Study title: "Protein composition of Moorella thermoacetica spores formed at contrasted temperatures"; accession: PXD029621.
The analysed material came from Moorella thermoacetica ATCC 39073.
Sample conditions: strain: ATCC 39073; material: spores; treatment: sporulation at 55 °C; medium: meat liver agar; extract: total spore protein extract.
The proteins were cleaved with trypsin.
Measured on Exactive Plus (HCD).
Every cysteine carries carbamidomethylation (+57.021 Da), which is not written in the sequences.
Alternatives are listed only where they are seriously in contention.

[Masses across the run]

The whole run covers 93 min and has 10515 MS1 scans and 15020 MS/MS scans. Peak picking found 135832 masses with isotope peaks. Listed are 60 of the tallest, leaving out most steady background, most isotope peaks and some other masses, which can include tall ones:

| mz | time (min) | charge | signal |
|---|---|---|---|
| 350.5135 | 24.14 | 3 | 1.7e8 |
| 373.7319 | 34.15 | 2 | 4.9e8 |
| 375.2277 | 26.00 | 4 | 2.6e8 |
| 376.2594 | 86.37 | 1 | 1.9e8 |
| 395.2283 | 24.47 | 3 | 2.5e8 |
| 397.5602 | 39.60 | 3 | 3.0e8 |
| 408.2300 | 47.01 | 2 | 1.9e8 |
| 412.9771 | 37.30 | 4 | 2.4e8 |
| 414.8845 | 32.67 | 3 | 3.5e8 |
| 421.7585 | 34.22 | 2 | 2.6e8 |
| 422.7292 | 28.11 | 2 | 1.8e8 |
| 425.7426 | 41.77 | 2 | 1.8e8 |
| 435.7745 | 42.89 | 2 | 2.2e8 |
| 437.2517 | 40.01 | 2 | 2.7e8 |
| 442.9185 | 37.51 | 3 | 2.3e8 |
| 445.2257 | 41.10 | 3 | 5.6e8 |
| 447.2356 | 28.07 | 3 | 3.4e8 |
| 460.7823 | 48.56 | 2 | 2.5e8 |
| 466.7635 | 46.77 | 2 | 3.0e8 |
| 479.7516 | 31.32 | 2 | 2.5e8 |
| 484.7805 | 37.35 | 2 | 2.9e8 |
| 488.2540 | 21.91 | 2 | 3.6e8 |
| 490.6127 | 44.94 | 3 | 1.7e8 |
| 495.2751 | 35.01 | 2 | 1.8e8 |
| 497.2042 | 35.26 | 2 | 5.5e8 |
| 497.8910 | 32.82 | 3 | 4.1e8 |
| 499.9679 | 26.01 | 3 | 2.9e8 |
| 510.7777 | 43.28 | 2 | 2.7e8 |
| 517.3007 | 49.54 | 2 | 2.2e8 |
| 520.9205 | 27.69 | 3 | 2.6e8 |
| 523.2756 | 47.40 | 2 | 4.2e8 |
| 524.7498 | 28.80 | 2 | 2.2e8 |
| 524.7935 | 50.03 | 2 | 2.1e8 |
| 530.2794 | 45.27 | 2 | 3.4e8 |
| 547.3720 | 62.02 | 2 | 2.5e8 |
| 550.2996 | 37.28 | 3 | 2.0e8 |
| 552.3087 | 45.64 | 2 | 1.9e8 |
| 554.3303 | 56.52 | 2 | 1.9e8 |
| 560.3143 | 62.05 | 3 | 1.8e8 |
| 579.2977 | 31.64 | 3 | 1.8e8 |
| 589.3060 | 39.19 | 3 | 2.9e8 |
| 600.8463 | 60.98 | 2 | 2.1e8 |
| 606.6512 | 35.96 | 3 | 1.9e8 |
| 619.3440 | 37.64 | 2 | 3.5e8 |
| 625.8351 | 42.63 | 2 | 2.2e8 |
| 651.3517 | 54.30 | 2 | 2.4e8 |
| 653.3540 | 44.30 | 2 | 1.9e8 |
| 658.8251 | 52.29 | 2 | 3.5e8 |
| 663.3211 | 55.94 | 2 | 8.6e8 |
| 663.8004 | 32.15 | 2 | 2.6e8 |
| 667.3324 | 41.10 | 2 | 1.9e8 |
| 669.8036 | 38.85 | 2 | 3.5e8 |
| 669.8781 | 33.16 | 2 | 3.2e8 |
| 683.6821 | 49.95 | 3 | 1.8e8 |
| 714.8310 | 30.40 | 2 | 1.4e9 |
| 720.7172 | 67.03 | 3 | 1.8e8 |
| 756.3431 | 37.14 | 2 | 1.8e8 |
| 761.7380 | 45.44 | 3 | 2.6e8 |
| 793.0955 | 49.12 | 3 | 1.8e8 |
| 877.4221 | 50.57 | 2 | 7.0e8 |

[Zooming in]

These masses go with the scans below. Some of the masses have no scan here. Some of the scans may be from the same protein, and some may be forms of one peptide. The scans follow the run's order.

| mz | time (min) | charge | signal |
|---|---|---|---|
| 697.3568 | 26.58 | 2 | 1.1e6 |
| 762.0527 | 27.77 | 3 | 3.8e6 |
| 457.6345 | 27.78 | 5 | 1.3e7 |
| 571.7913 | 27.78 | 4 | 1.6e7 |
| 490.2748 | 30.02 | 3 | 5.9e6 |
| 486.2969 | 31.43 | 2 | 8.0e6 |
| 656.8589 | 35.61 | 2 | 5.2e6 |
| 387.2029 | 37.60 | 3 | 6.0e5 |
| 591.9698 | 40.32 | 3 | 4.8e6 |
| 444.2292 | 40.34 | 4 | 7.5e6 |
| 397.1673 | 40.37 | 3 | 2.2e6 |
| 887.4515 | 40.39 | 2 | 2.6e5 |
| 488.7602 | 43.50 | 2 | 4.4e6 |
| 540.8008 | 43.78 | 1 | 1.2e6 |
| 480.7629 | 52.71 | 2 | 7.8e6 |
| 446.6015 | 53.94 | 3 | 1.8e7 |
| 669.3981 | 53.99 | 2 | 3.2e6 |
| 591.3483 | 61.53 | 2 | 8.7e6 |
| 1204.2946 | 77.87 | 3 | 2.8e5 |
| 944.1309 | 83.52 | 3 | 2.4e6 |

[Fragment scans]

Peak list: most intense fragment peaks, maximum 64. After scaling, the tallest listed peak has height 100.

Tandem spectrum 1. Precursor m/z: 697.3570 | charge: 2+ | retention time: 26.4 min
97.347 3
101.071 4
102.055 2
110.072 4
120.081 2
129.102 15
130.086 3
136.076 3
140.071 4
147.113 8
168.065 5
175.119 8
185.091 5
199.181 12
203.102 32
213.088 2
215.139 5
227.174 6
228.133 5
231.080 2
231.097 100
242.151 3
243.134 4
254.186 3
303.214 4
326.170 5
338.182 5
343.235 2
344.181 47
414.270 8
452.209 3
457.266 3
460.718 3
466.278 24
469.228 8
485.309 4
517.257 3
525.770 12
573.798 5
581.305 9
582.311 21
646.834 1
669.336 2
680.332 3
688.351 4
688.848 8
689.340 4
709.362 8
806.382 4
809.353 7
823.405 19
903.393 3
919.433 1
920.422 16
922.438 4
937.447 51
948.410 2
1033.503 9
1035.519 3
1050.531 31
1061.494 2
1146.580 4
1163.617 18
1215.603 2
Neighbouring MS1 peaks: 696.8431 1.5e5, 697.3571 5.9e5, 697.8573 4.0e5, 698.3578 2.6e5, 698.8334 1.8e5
Fragment matches: 147.113 y1 +K | 303.214 y2 +R | 466.278 y3 +Y | 581.305 y4 +D | 709.362 y5 +Q | 823.405 y6 +N | 937.447 y7 +N | 469.228 y7^2+ | 1050.531 y8 +L | 525.770 y8^2+ | 1163.617 y9 +L | 582.311 y9^2+ | 646.834 y10^2+ +E | 231.097 b2 +TE | 344.181 b3 +L | 457.266 b4 +L | 129.102 y1-H2O | 130.086 y1-NH3 | 806.382 y6-NH3 | 919.433 y7-H2O | 920.422 y7-NH3 | 460.718 y7-NH3^2+ | 1033.503 y8-NH3 | 517.257 y8-NH3^2+ | 1146.580 y9-NH3 | 573.798 y9-NH3^2+ | 213.088 b2-H2O | 326.170 b3-H2O | 203.102 a2 | 688.351 prec-H2O^2+ | 688.848 prec-NH3^2+ | 199.181 int LL-CO | 215.139 int EL-CO | 227.174 int LL | 228.133 int LN | 243.134 int EL | 101.071 imm(Q) | 102.055 imm(E) | 136.076 imm(Y)
Candidate sequences: {"TELLNNQDYRK": "high, 99%"}

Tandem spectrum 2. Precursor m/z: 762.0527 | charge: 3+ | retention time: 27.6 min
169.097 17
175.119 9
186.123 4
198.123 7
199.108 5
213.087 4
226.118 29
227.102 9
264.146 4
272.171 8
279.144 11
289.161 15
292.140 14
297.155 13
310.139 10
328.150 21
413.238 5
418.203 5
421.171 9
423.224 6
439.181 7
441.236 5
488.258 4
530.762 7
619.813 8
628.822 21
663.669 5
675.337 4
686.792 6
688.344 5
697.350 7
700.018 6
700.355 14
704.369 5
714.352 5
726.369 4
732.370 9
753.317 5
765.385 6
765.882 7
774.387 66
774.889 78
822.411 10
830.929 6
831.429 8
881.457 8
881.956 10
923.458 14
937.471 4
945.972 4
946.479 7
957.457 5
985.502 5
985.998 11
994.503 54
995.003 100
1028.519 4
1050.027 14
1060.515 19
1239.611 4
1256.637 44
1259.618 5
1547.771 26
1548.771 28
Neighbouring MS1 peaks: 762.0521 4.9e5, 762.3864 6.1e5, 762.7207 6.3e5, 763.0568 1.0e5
Fragment matches: 175.119 y1 +R | 289.161 y2 +N | 418.203 y3 +E | 675.337 y5 +KE | 822.411 y6 +F | 923.458 y7 +T | 1060.515 y8 +H | 530.762 y8^2+ | 1256.637 y10 +PV | 628.822 y10^2+ | 697.350 y11^2+ +H | 1547.771 y13 +PG | 774.387 y13^2+ | 830.929 y14^2+ +I | 881.457 y15^2+ +T | 945.972 y16^2+ +E | 994.503 y17^2+ +P | 169.097 b2 +AP | 297.155 b3 +Q | 1028.519 b10 | 1239.611 y10-NH3 | 619.813 y10-H2O^2+ | 688.344 y11-H2O^2+ | 765.385 y13-H2O^2+ | 765.882 y13-NH3^2+ | 985.502 y17-H2O^2+ | 985.998 y17-NH3^2+ | 1050.027 y18-NH3^2+ | 279.144 b3-H2O | 198.123 int PQ-CO | 199.108 int PE-CO | 226.118 int PQ | 227.102 int PE | 292.140 int PGH | 310.139 int PET-H2O | 328.150 int PET | 441.236 int PETI | 488.258 int PGHPV | 774.889 y13^2+ M+1 | 831.429 y14^2+ M+1 | 881.956 y15^2+ M+1 | 946.479 y16^2+ M+1 | 995.003 y17^2+ M+1 | 1548.771 y13 M+1
Candidate sequences: {"APQPETIPGHPVHTFKEENR": "high, 99%"}

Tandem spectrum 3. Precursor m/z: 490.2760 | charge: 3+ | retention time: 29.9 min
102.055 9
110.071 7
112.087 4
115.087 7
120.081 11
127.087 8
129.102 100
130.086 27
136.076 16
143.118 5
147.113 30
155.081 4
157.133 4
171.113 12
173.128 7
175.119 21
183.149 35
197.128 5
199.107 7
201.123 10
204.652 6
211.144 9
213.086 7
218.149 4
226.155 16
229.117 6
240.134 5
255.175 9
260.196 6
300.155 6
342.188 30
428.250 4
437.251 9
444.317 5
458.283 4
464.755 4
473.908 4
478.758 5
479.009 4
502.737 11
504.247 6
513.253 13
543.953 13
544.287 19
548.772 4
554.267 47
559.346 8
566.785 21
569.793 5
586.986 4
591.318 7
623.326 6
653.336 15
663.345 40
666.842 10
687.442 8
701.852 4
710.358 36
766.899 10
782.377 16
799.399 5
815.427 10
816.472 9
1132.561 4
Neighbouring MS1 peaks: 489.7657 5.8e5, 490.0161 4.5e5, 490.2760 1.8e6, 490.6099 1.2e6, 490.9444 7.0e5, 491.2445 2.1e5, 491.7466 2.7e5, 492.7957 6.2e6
Fragment matches: 147.113 y1 +K | 260.196 y2 +I | 444.317 y4 +LA | 559.346 y5 +D | 687.442 y6 +K | 458.283 y8^2+ +VE | 342.188 b3 +RAN | 554.267 b5 +PD | 653.336 b6 +V | 782.377 b7 +E | 513.253 b9^2+ +KD | 569.793 b10^2+ +L | 129.102 y1-H2O | 130.086 y1-NH3 | 504.247 b9-H2O^2+ | 300.155 int DLA | 428.250 int KDLA | 102.055 imm(E) | 112.087 imm(R-NH3)
Candidate sequences: {"RANPDVEKDLAIK": "low, 50%", "RANPDVEKDLALK": "low, 50%"}
Mass alone cannot separate the I and L versions.

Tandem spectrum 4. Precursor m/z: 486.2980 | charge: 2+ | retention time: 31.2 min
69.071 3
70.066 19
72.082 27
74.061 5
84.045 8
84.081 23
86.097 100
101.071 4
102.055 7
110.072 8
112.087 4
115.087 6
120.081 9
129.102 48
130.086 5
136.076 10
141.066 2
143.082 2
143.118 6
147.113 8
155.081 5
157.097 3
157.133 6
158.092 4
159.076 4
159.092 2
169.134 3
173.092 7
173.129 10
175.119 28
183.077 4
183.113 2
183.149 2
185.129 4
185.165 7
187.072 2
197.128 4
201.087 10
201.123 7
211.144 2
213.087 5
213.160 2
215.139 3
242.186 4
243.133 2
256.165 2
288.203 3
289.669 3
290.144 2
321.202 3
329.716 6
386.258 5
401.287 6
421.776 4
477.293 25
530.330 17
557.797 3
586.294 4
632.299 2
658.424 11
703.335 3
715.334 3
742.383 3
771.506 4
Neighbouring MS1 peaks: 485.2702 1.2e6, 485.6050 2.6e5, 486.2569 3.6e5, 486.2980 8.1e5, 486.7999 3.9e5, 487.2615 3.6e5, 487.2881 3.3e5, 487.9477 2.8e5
Fragment matches: 175.119 y1 +R | 288.203 y2 +I | 401.287 y3 +I | 530.330 y4 +E | 658.424 y5 +K | 329.716 y5^2+ | 771.506 y6 +L | 386.258 y6^2+ | 421.776 y7^2+ +A | 201.087 b2 +EA | 158.092 y1-NH3 | 321.202 y5-NH3^2+ | 183.077 b2-H2O | 102.055 a1 | 173.092 a2 | 477.293 prec-H2O^2+ | 157.133 int AL-CO | 185.129 int AL | 215.139 int EI-CO | 242.186 int LK | 243.133 int EI | 84.045 imm(E-H2O) | 84.081 imm(K-NH3) | 86.097 imm(L/I) | 112.087 imm(R-NH3)
Candidate sequences: {"EALKEIIR": "high, 99%"}

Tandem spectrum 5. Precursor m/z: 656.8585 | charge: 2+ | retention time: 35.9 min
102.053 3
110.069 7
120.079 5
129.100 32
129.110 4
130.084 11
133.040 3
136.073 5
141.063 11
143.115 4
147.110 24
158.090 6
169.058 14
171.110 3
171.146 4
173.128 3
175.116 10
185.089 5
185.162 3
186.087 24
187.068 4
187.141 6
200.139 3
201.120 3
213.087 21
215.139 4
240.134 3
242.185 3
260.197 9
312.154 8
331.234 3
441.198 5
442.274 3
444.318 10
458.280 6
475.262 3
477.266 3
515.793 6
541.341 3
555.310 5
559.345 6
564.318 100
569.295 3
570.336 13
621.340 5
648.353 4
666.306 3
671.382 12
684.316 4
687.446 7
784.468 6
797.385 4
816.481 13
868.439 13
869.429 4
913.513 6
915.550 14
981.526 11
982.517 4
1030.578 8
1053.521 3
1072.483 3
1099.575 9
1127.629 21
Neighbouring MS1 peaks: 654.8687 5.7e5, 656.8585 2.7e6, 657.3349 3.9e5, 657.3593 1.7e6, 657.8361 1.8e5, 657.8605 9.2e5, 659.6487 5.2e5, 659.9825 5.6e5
Fragment matches: 260.197 y2 +IK | 331.234 y3 +A | 444.318 y4 +L | 559.345 y5 +D | 687.446 y6 +K | 816.481 y7 +E | 915.550 y8 +V | 458.280 y8^2+ | 1030.578 y9 +D | 515.793 y9^2+ | 1127.629 y10 +P | 564.318 y10^2+ | 621.340 y11^2+ +N | 186.087 b2 +AN | 1053.521 b10 | 130.084 y1-NH3 | 242.185 y2-H2O | 555.310 y10-H2O^2+ | 213.087 int PD | 312.154 int PDV | 441.198 int PDVE | 569.295 int PDVEK | 684.316 int PDVEKD
Candidate sequences: {"ANPDVEKDLAIK": "low, 50%", "ANPDVEKDLALK": "low, 50%"}
Mass alone cannot separate the I and L versions.

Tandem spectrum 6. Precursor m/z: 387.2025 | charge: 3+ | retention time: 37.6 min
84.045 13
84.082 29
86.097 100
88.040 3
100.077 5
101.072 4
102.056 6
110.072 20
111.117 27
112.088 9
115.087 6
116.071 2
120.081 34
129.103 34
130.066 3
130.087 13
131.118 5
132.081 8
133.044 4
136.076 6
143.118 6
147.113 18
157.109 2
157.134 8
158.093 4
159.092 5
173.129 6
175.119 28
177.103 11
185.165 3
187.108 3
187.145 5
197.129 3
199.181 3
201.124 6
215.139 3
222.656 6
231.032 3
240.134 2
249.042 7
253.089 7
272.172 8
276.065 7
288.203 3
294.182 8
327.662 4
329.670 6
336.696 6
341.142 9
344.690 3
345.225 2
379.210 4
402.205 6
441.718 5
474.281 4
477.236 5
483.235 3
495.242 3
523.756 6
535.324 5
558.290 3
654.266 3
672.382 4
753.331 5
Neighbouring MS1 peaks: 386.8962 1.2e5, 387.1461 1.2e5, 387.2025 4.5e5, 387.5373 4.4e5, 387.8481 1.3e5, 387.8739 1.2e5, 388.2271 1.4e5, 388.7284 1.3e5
Fragment matches: 147.113 y1 +K | 294.182 y2 +F | 197.129 y3^2+ +V | 535.324 y5 +AA | 672.382 y6 +H | 336.696 y6^2+ | 523.756 y9^2+ +CDV | 129.103 y1-H2O | 130.087 y1-NH3 | 379.210 int VHAA | 84.082 imm(K-NH3) | 86.097 imm(L/I) | 88.040 imm(D) | 110.072 imm(H) | 120.081 imm(F) | 133.044 imm(C(cam))
Candidate sequences: {"LCDVHAAVFK": "high, 99%"}

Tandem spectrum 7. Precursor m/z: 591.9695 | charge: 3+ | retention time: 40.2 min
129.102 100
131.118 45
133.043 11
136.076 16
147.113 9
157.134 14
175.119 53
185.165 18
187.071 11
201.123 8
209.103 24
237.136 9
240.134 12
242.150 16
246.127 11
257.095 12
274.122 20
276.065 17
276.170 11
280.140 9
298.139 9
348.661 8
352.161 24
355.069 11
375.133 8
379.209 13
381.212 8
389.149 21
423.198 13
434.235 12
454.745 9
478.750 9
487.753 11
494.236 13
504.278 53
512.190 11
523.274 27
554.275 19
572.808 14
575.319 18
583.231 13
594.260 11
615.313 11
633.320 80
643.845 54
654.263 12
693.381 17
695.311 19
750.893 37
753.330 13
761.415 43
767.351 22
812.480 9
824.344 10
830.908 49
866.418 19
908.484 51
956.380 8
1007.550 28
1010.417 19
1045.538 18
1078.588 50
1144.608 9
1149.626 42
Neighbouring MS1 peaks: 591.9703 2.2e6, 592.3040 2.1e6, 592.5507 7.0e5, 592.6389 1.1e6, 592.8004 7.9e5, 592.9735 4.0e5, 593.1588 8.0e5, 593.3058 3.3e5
Compared with scan 6, this peptide measures about 614.30 Da heavier. Moved by the same mass, divided by the ion's charge: scan 6's y1 to 761.415 (y6 here), y2 to 908.484 (y7 here), y5 to 1149.626 (y10 here), y6^2+ to 643.845 (y11^2+ here), y9^2+ to 830.908 (y14^2+ here).
Fragment matches: 175.119 y1 +R | 504.278 y4 +SLE | 633.320 y5 +E | 761.415 y6 +K | 381.212 y6^2+ | 908.484 y7 +F | 454.745 y7^2+ | 1007.550 y8 +V | 1078.588 y9 +A | 1149.626 y10 +A | 575.319 y10^2+ | 643.845 y11^2+ +H | 693.381 y12^2+ +V | 750.893 y13^2+ +D | 830.908 y14^2+ +C | 554.275 y14^3+ | 274.122 b2 +LC | 389.149 b3 +D | 348.661 b6^2+ +VHA | 767.351 b7 +A | 866.418 b8 +V | 615.313 y5-H2O | 246.127 a2 | 201.123 int SL | 209.103 int HA | 237.136 int VH | 242.150 int AAV | 276.065 int CD | 276.170 int FK | 280.140 int HAA | 352.161 int DVH | 375.133 int CDV | 379.209 int VHAA | 423.198 int DVHA | 512.190 int CDVH | 133.043 imm(C(cam))
Candidate sequences: {"LCDVHAAVFKESLER": "high, 99%"}

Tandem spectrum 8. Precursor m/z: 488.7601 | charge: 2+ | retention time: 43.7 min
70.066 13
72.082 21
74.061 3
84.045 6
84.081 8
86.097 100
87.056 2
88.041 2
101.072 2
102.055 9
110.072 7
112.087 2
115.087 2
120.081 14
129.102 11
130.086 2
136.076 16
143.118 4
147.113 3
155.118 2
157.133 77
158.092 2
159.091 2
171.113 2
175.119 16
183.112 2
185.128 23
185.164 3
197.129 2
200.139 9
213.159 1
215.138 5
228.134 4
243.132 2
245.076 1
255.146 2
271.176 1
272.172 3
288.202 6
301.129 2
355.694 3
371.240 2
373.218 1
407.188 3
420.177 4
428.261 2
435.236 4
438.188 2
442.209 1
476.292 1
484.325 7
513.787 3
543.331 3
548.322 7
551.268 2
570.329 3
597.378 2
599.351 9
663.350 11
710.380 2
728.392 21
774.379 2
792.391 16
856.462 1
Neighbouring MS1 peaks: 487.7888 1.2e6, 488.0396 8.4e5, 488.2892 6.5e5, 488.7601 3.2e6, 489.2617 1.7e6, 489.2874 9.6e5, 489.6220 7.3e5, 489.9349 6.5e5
Fragment matches: 175.119 y1 +R | 288.202 y2 +I | 435.236 y3 +M(ox) | 548.322 y4 +L | 663.350 y5 +D | 792.391 y6 +E | 185.128 b2 +AL | 158.092 y1-NH3 | 271.176 y2-NH3 | 371.240 y3-CH4SO | 484.325 y4-CH4SO | 599.351 y5-CH4SO | 728.392 y6-CH4SO | 774.379 y6-H2O | 157.133 a2 | 215.138 int LE-CO | 243.132 int LE | 245.076 int ED | 84.045 imm(E-H2O) | 86.097 imm(L/I) | 88.041 imm(D) | 102.055 imm(E) | 112.087 imm(R-NH3)
Candidate sequences: {"ALEDLM(ox)IR": "low, 50%", "ALEDLM(ox)LR": "low, 50%"}
Mass alone cannot separate the I and L versions.

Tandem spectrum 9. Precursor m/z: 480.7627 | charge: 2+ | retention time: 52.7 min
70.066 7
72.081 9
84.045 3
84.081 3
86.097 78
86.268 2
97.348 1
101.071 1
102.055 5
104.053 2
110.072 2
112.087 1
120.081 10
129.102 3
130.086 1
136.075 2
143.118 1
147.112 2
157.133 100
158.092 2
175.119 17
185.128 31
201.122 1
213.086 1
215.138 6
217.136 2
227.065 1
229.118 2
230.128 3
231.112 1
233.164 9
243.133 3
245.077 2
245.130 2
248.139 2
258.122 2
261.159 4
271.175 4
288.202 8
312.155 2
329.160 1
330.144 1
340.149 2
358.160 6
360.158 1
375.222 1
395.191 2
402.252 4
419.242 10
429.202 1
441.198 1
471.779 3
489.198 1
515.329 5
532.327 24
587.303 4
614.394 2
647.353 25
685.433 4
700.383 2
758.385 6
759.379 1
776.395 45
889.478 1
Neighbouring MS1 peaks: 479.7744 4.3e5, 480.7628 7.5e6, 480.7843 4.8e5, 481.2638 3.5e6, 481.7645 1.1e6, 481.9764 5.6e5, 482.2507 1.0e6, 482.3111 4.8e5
Fragment matches: 175.119 y1 +R | 288.202 y2 +I | 419.242 y3 +M | 532.327 y4 +L | 647.353 y5 +D | 776.395 y6 +E | 889.478 y7 +L | 185.128 b2 +AL | 158.092 y1-NH3 | 271.175 y2-NH3 | 758.385 y6-H2O | 157.133 a2 | 201.122 int DL-CO | 215.138 int LE-CO | 217.136 int LM-CO | 227.065 int ED-H2O | 229.118 int DL | 243.133 int LE | 245.077 int ED | 245.130 int LM | 340.149 int LED-H2O | 358.160 int LED | 360.158 int DLM | 489.198 int EDLM | 84.045 imm(E-H2O) | 86.097 imm(L/I) | 102.055 imm(E) | 104.053 imm(M) | 112.087 imm(R-NH3)
Candidate sequences: {"ALEDLMIR": "low, 50%", "ALEDLMLR": "low, 50%"}
Mass alone cannot separate the I and L versions.

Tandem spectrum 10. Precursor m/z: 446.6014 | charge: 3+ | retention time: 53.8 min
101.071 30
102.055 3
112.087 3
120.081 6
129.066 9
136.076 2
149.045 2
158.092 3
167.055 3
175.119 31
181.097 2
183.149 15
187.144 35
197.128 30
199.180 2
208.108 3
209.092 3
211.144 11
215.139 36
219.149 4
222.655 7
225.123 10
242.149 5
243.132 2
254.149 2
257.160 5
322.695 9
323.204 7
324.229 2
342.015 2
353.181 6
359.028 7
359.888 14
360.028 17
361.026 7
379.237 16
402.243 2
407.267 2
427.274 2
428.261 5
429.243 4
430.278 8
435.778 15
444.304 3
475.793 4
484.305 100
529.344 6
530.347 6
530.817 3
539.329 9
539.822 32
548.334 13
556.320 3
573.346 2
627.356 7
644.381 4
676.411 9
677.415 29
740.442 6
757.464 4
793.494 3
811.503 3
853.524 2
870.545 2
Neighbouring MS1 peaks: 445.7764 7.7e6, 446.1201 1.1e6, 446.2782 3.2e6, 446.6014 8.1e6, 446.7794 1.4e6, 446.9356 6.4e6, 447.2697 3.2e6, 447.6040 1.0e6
Fragment matches: 175.119 y1 +R | 444.304 y3 +LR | 222.655 y3^2+ | 573.346 y4 +E | 644.381 y5 +A | 322.695 y5^2+ | 757.464 y6 +L | 379.237 y6^2+ | 870.545 y7 +L | 435.778 y7^2+ | 484.305 y8^2+ +P | 323.204 y8^3+ | 548.334 y9^2+ +Q | 243.132 b2 +EI | 158.092 y1-NH3 | 427.274 y3-NH3 | 556.320 y4-NH3 | 627.356 y5-NH3 | 740.442 y6-NH3 | 853.524 y7-NH3 | 475.793 y8-NH3^2+ | 539.329 y9-H2O^2+ | 539.822 y9-NH3^2+ | 225.123 b2-H2O | 353.181 b3-H2O | 102.055 a1 | 215.139 a2 | 183.149 int PL-CO | 211.144 int PL | 242.149 int IQ | 324.229 int PLL | 101.071 imm(Q) | 112.087 imm(R-NH3)
Candidate sequences: {"EIQPLLAELRR": "high, 99%"}

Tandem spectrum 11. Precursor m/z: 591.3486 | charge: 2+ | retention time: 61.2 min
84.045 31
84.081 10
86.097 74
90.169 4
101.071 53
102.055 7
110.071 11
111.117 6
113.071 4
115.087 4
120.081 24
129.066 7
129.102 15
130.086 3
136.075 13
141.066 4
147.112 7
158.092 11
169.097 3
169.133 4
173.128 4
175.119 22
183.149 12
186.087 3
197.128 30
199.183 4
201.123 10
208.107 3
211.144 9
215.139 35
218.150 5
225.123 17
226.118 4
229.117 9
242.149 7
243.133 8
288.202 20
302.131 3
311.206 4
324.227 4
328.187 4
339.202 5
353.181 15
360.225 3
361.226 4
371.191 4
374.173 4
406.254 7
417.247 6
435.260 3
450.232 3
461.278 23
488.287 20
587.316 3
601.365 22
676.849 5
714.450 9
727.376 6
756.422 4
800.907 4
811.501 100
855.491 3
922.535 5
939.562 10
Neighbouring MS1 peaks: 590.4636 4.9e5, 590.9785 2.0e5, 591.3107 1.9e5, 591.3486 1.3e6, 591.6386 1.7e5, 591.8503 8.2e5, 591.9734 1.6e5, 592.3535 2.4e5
Relative to scan 10, the neutral mass is about 156.10 Da lighter. The peaks in common include scan 10's b2 and y1. Moved by the same mass: that scan's y3 to 288.202 (y2 here), y4 to 417.247 (y3 here), y5 to 488.287 (y4 here), y6 to 601.365 (y5 here), y7 to 714.450 (y6 here).
Fragment matches: 175.119 y1 +R | 288.202 y2 +L | 417.247 y3 +E | 488.287 y4 +A | 601.365 y5 +L | 714.450 y6 +L | 811.501 y7 +P | 406.254 y7^2+ | 939.562 y8 +Q | 243.133 b2 +EI | 371.191 b3 +Q | 158.092 y1-NH3 | 922.535 y8-NH3 | 461.278 y8-H2O^2+ | 225.123 b2-H2O | 353.181 b3-H2O | 450.232 b4-H2O | 102.055 a1 | 215.139 a2 | 183.149 int PL-CO | 211.144 int PL | 226.118 int QP | 242.149 int IQ | 324.227 int PLL | 339.202 int IQP | 84.045 imm(E-H2O) | 86.097 imm(L/I) | 101.071 imm(Q)
Candidate sequences: {"EIQPLLAELR": "high, 99%"}

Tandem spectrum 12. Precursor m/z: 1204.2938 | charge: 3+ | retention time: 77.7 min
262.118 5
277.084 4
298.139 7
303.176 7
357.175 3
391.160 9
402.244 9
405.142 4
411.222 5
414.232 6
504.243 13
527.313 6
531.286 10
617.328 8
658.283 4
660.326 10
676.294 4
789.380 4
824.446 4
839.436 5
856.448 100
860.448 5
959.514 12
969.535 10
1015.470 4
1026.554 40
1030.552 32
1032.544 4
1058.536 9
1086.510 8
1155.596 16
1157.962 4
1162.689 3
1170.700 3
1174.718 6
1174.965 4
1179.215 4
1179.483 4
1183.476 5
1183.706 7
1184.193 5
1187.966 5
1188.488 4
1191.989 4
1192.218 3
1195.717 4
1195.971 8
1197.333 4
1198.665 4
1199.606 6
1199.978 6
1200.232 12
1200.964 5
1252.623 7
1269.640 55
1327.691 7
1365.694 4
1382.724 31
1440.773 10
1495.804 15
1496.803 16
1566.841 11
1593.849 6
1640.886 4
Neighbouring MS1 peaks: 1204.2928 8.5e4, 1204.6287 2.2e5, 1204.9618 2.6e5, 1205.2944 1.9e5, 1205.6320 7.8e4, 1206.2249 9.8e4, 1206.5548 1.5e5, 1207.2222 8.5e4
Fragment matches: 303.176 y2 +QR | 402.244 y3 +V | 531.286 y4 +E | 660.326 y5 +E | 856.448 y7 +PV | 969.535 y8 +L | 1026.554 y9 +G | 1155.596 y10 +E | 1269.640 y11 +N | 1382.724 y12 +I | 1495.804 y13 +L | 1566.841 y14 +A | 262.118 b2 +FN | 391.160 b3 +E | 504.243 b4 +L | 617.328 b5 +I | 860.448 b7 +KD | 959.514 b8 +V | 1030.552 b9 +A | 1327.691 b12 +PAE | 1440.773 b13 +I | 1640.886 b15 +SL | 1058.536 b19^2+ | 1252.623 y11-NH3 | 1365.694 y12-NH3 | 277.084 int M(ox)E | 298.139 int PAE | 357.175 int NEL | 405.142 int M(ox)EQ | 411.222 int PAEI | 414.232 int KDVA | 1496.803 y13 M+1
Candidate sequences: {"FNELIKDVAPAEISLM(ox)EQALINEGLPVEEVQR": "high, 99%"}

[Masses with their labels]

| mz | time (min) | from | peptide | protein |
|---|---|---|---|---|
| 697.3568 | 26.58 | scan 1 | TELLNNQDYRK | Hemerythrin HHE cation binding domain protein (Q2RH59) |
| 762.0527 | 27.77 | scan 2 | APQPETIPGHPVHTFKEENR | Hemerythrin HHE cation binding domain protein (Q2RH59) |
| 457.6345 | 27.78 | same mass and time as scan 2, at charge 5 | APQPETIPGHPVHTFKEENR | Hemerythrin HHE cation binding domain protein (Q2RH59) |
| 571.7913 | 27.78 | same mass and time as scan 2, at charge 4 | APQPETIPGHPVHTFKEENR | Hemerythrin HHE cation binding domain protein (Q2RH59) |
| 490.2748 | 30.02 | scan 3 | RANPDVEKDLAIK (I or L uncertain) | Hemerythrin HHE cation binding domain protein (Q2RH59) |
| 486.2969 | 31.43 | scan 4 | EALKEIIR | Hemerythrin HHE cation binding domain protein (Q2RH59) |
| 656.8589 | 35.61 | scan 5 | ANPDVEKDLAIK (I or L uncertain) | Hemerythrin HHE cation binding domain protein (Q2RH59) |
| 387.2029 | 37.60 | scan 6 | LCDVHAAVFK | Hemerythrin HHE cation binding domain protein (Q2RH59) |
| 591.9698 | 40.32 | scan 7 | LCDVHAAVFKESLER | Hemerythrin HHE cation binding domain protein (Q2RH59) |
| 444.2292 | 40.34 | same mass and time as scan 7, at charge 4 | LCDVHAAVFKESLER | Hemerythrin HHE cation binding domain protein (Q2RH59) |
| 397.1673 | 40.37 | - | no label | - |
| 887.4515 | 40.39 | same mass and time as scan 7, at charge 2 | LCDVHAAVFKESLER | Hemerythrin HHE cation binding domain protein (Q2RH59) |
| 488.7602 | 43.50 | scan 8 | ALEDLM(ox)IR (I or L uncertain) | Hemerythrin HHE cation binding domain protein (Q2RH59) |
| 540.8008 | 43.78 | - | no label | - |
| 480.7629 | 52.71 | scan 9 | ALEDLMIR (I or L uncertain) | Hemerythrin HHE cation binding domain protein (Q2RH59) |
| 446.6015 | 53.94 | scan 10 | EIQPLLAELRR | Hemerythrin HHE cation binding domain protein (Q2RH59) |
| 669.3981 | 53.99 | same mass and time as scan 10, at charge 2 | EIQPLLAELRR | Hemerythrin HHE cation binding domain protein (Q2RH59) |
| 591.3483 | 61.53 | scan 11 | EIQPLLAELR | Hemerythrin HHE cation binding domain protein (Q2RH59) |
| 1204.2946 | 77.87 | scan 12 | FNELIKDVAPAEISLM(ox)EQALINEGLPVEEVQR | Hemerythrin HHE cation binding domain protein (Q2RH59) |
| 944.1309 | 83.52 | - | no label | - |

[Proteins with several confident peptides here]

- Scans 1, 2, 3, 4, 5, 6, 7, 8, 9, 10, 11 and 12: 11 peptides of Hemerythrin HHE cation binding domain protein (Moth_1931, Q2RH59). These scans cover residues 2-20 and 35-132 of its 407 residues.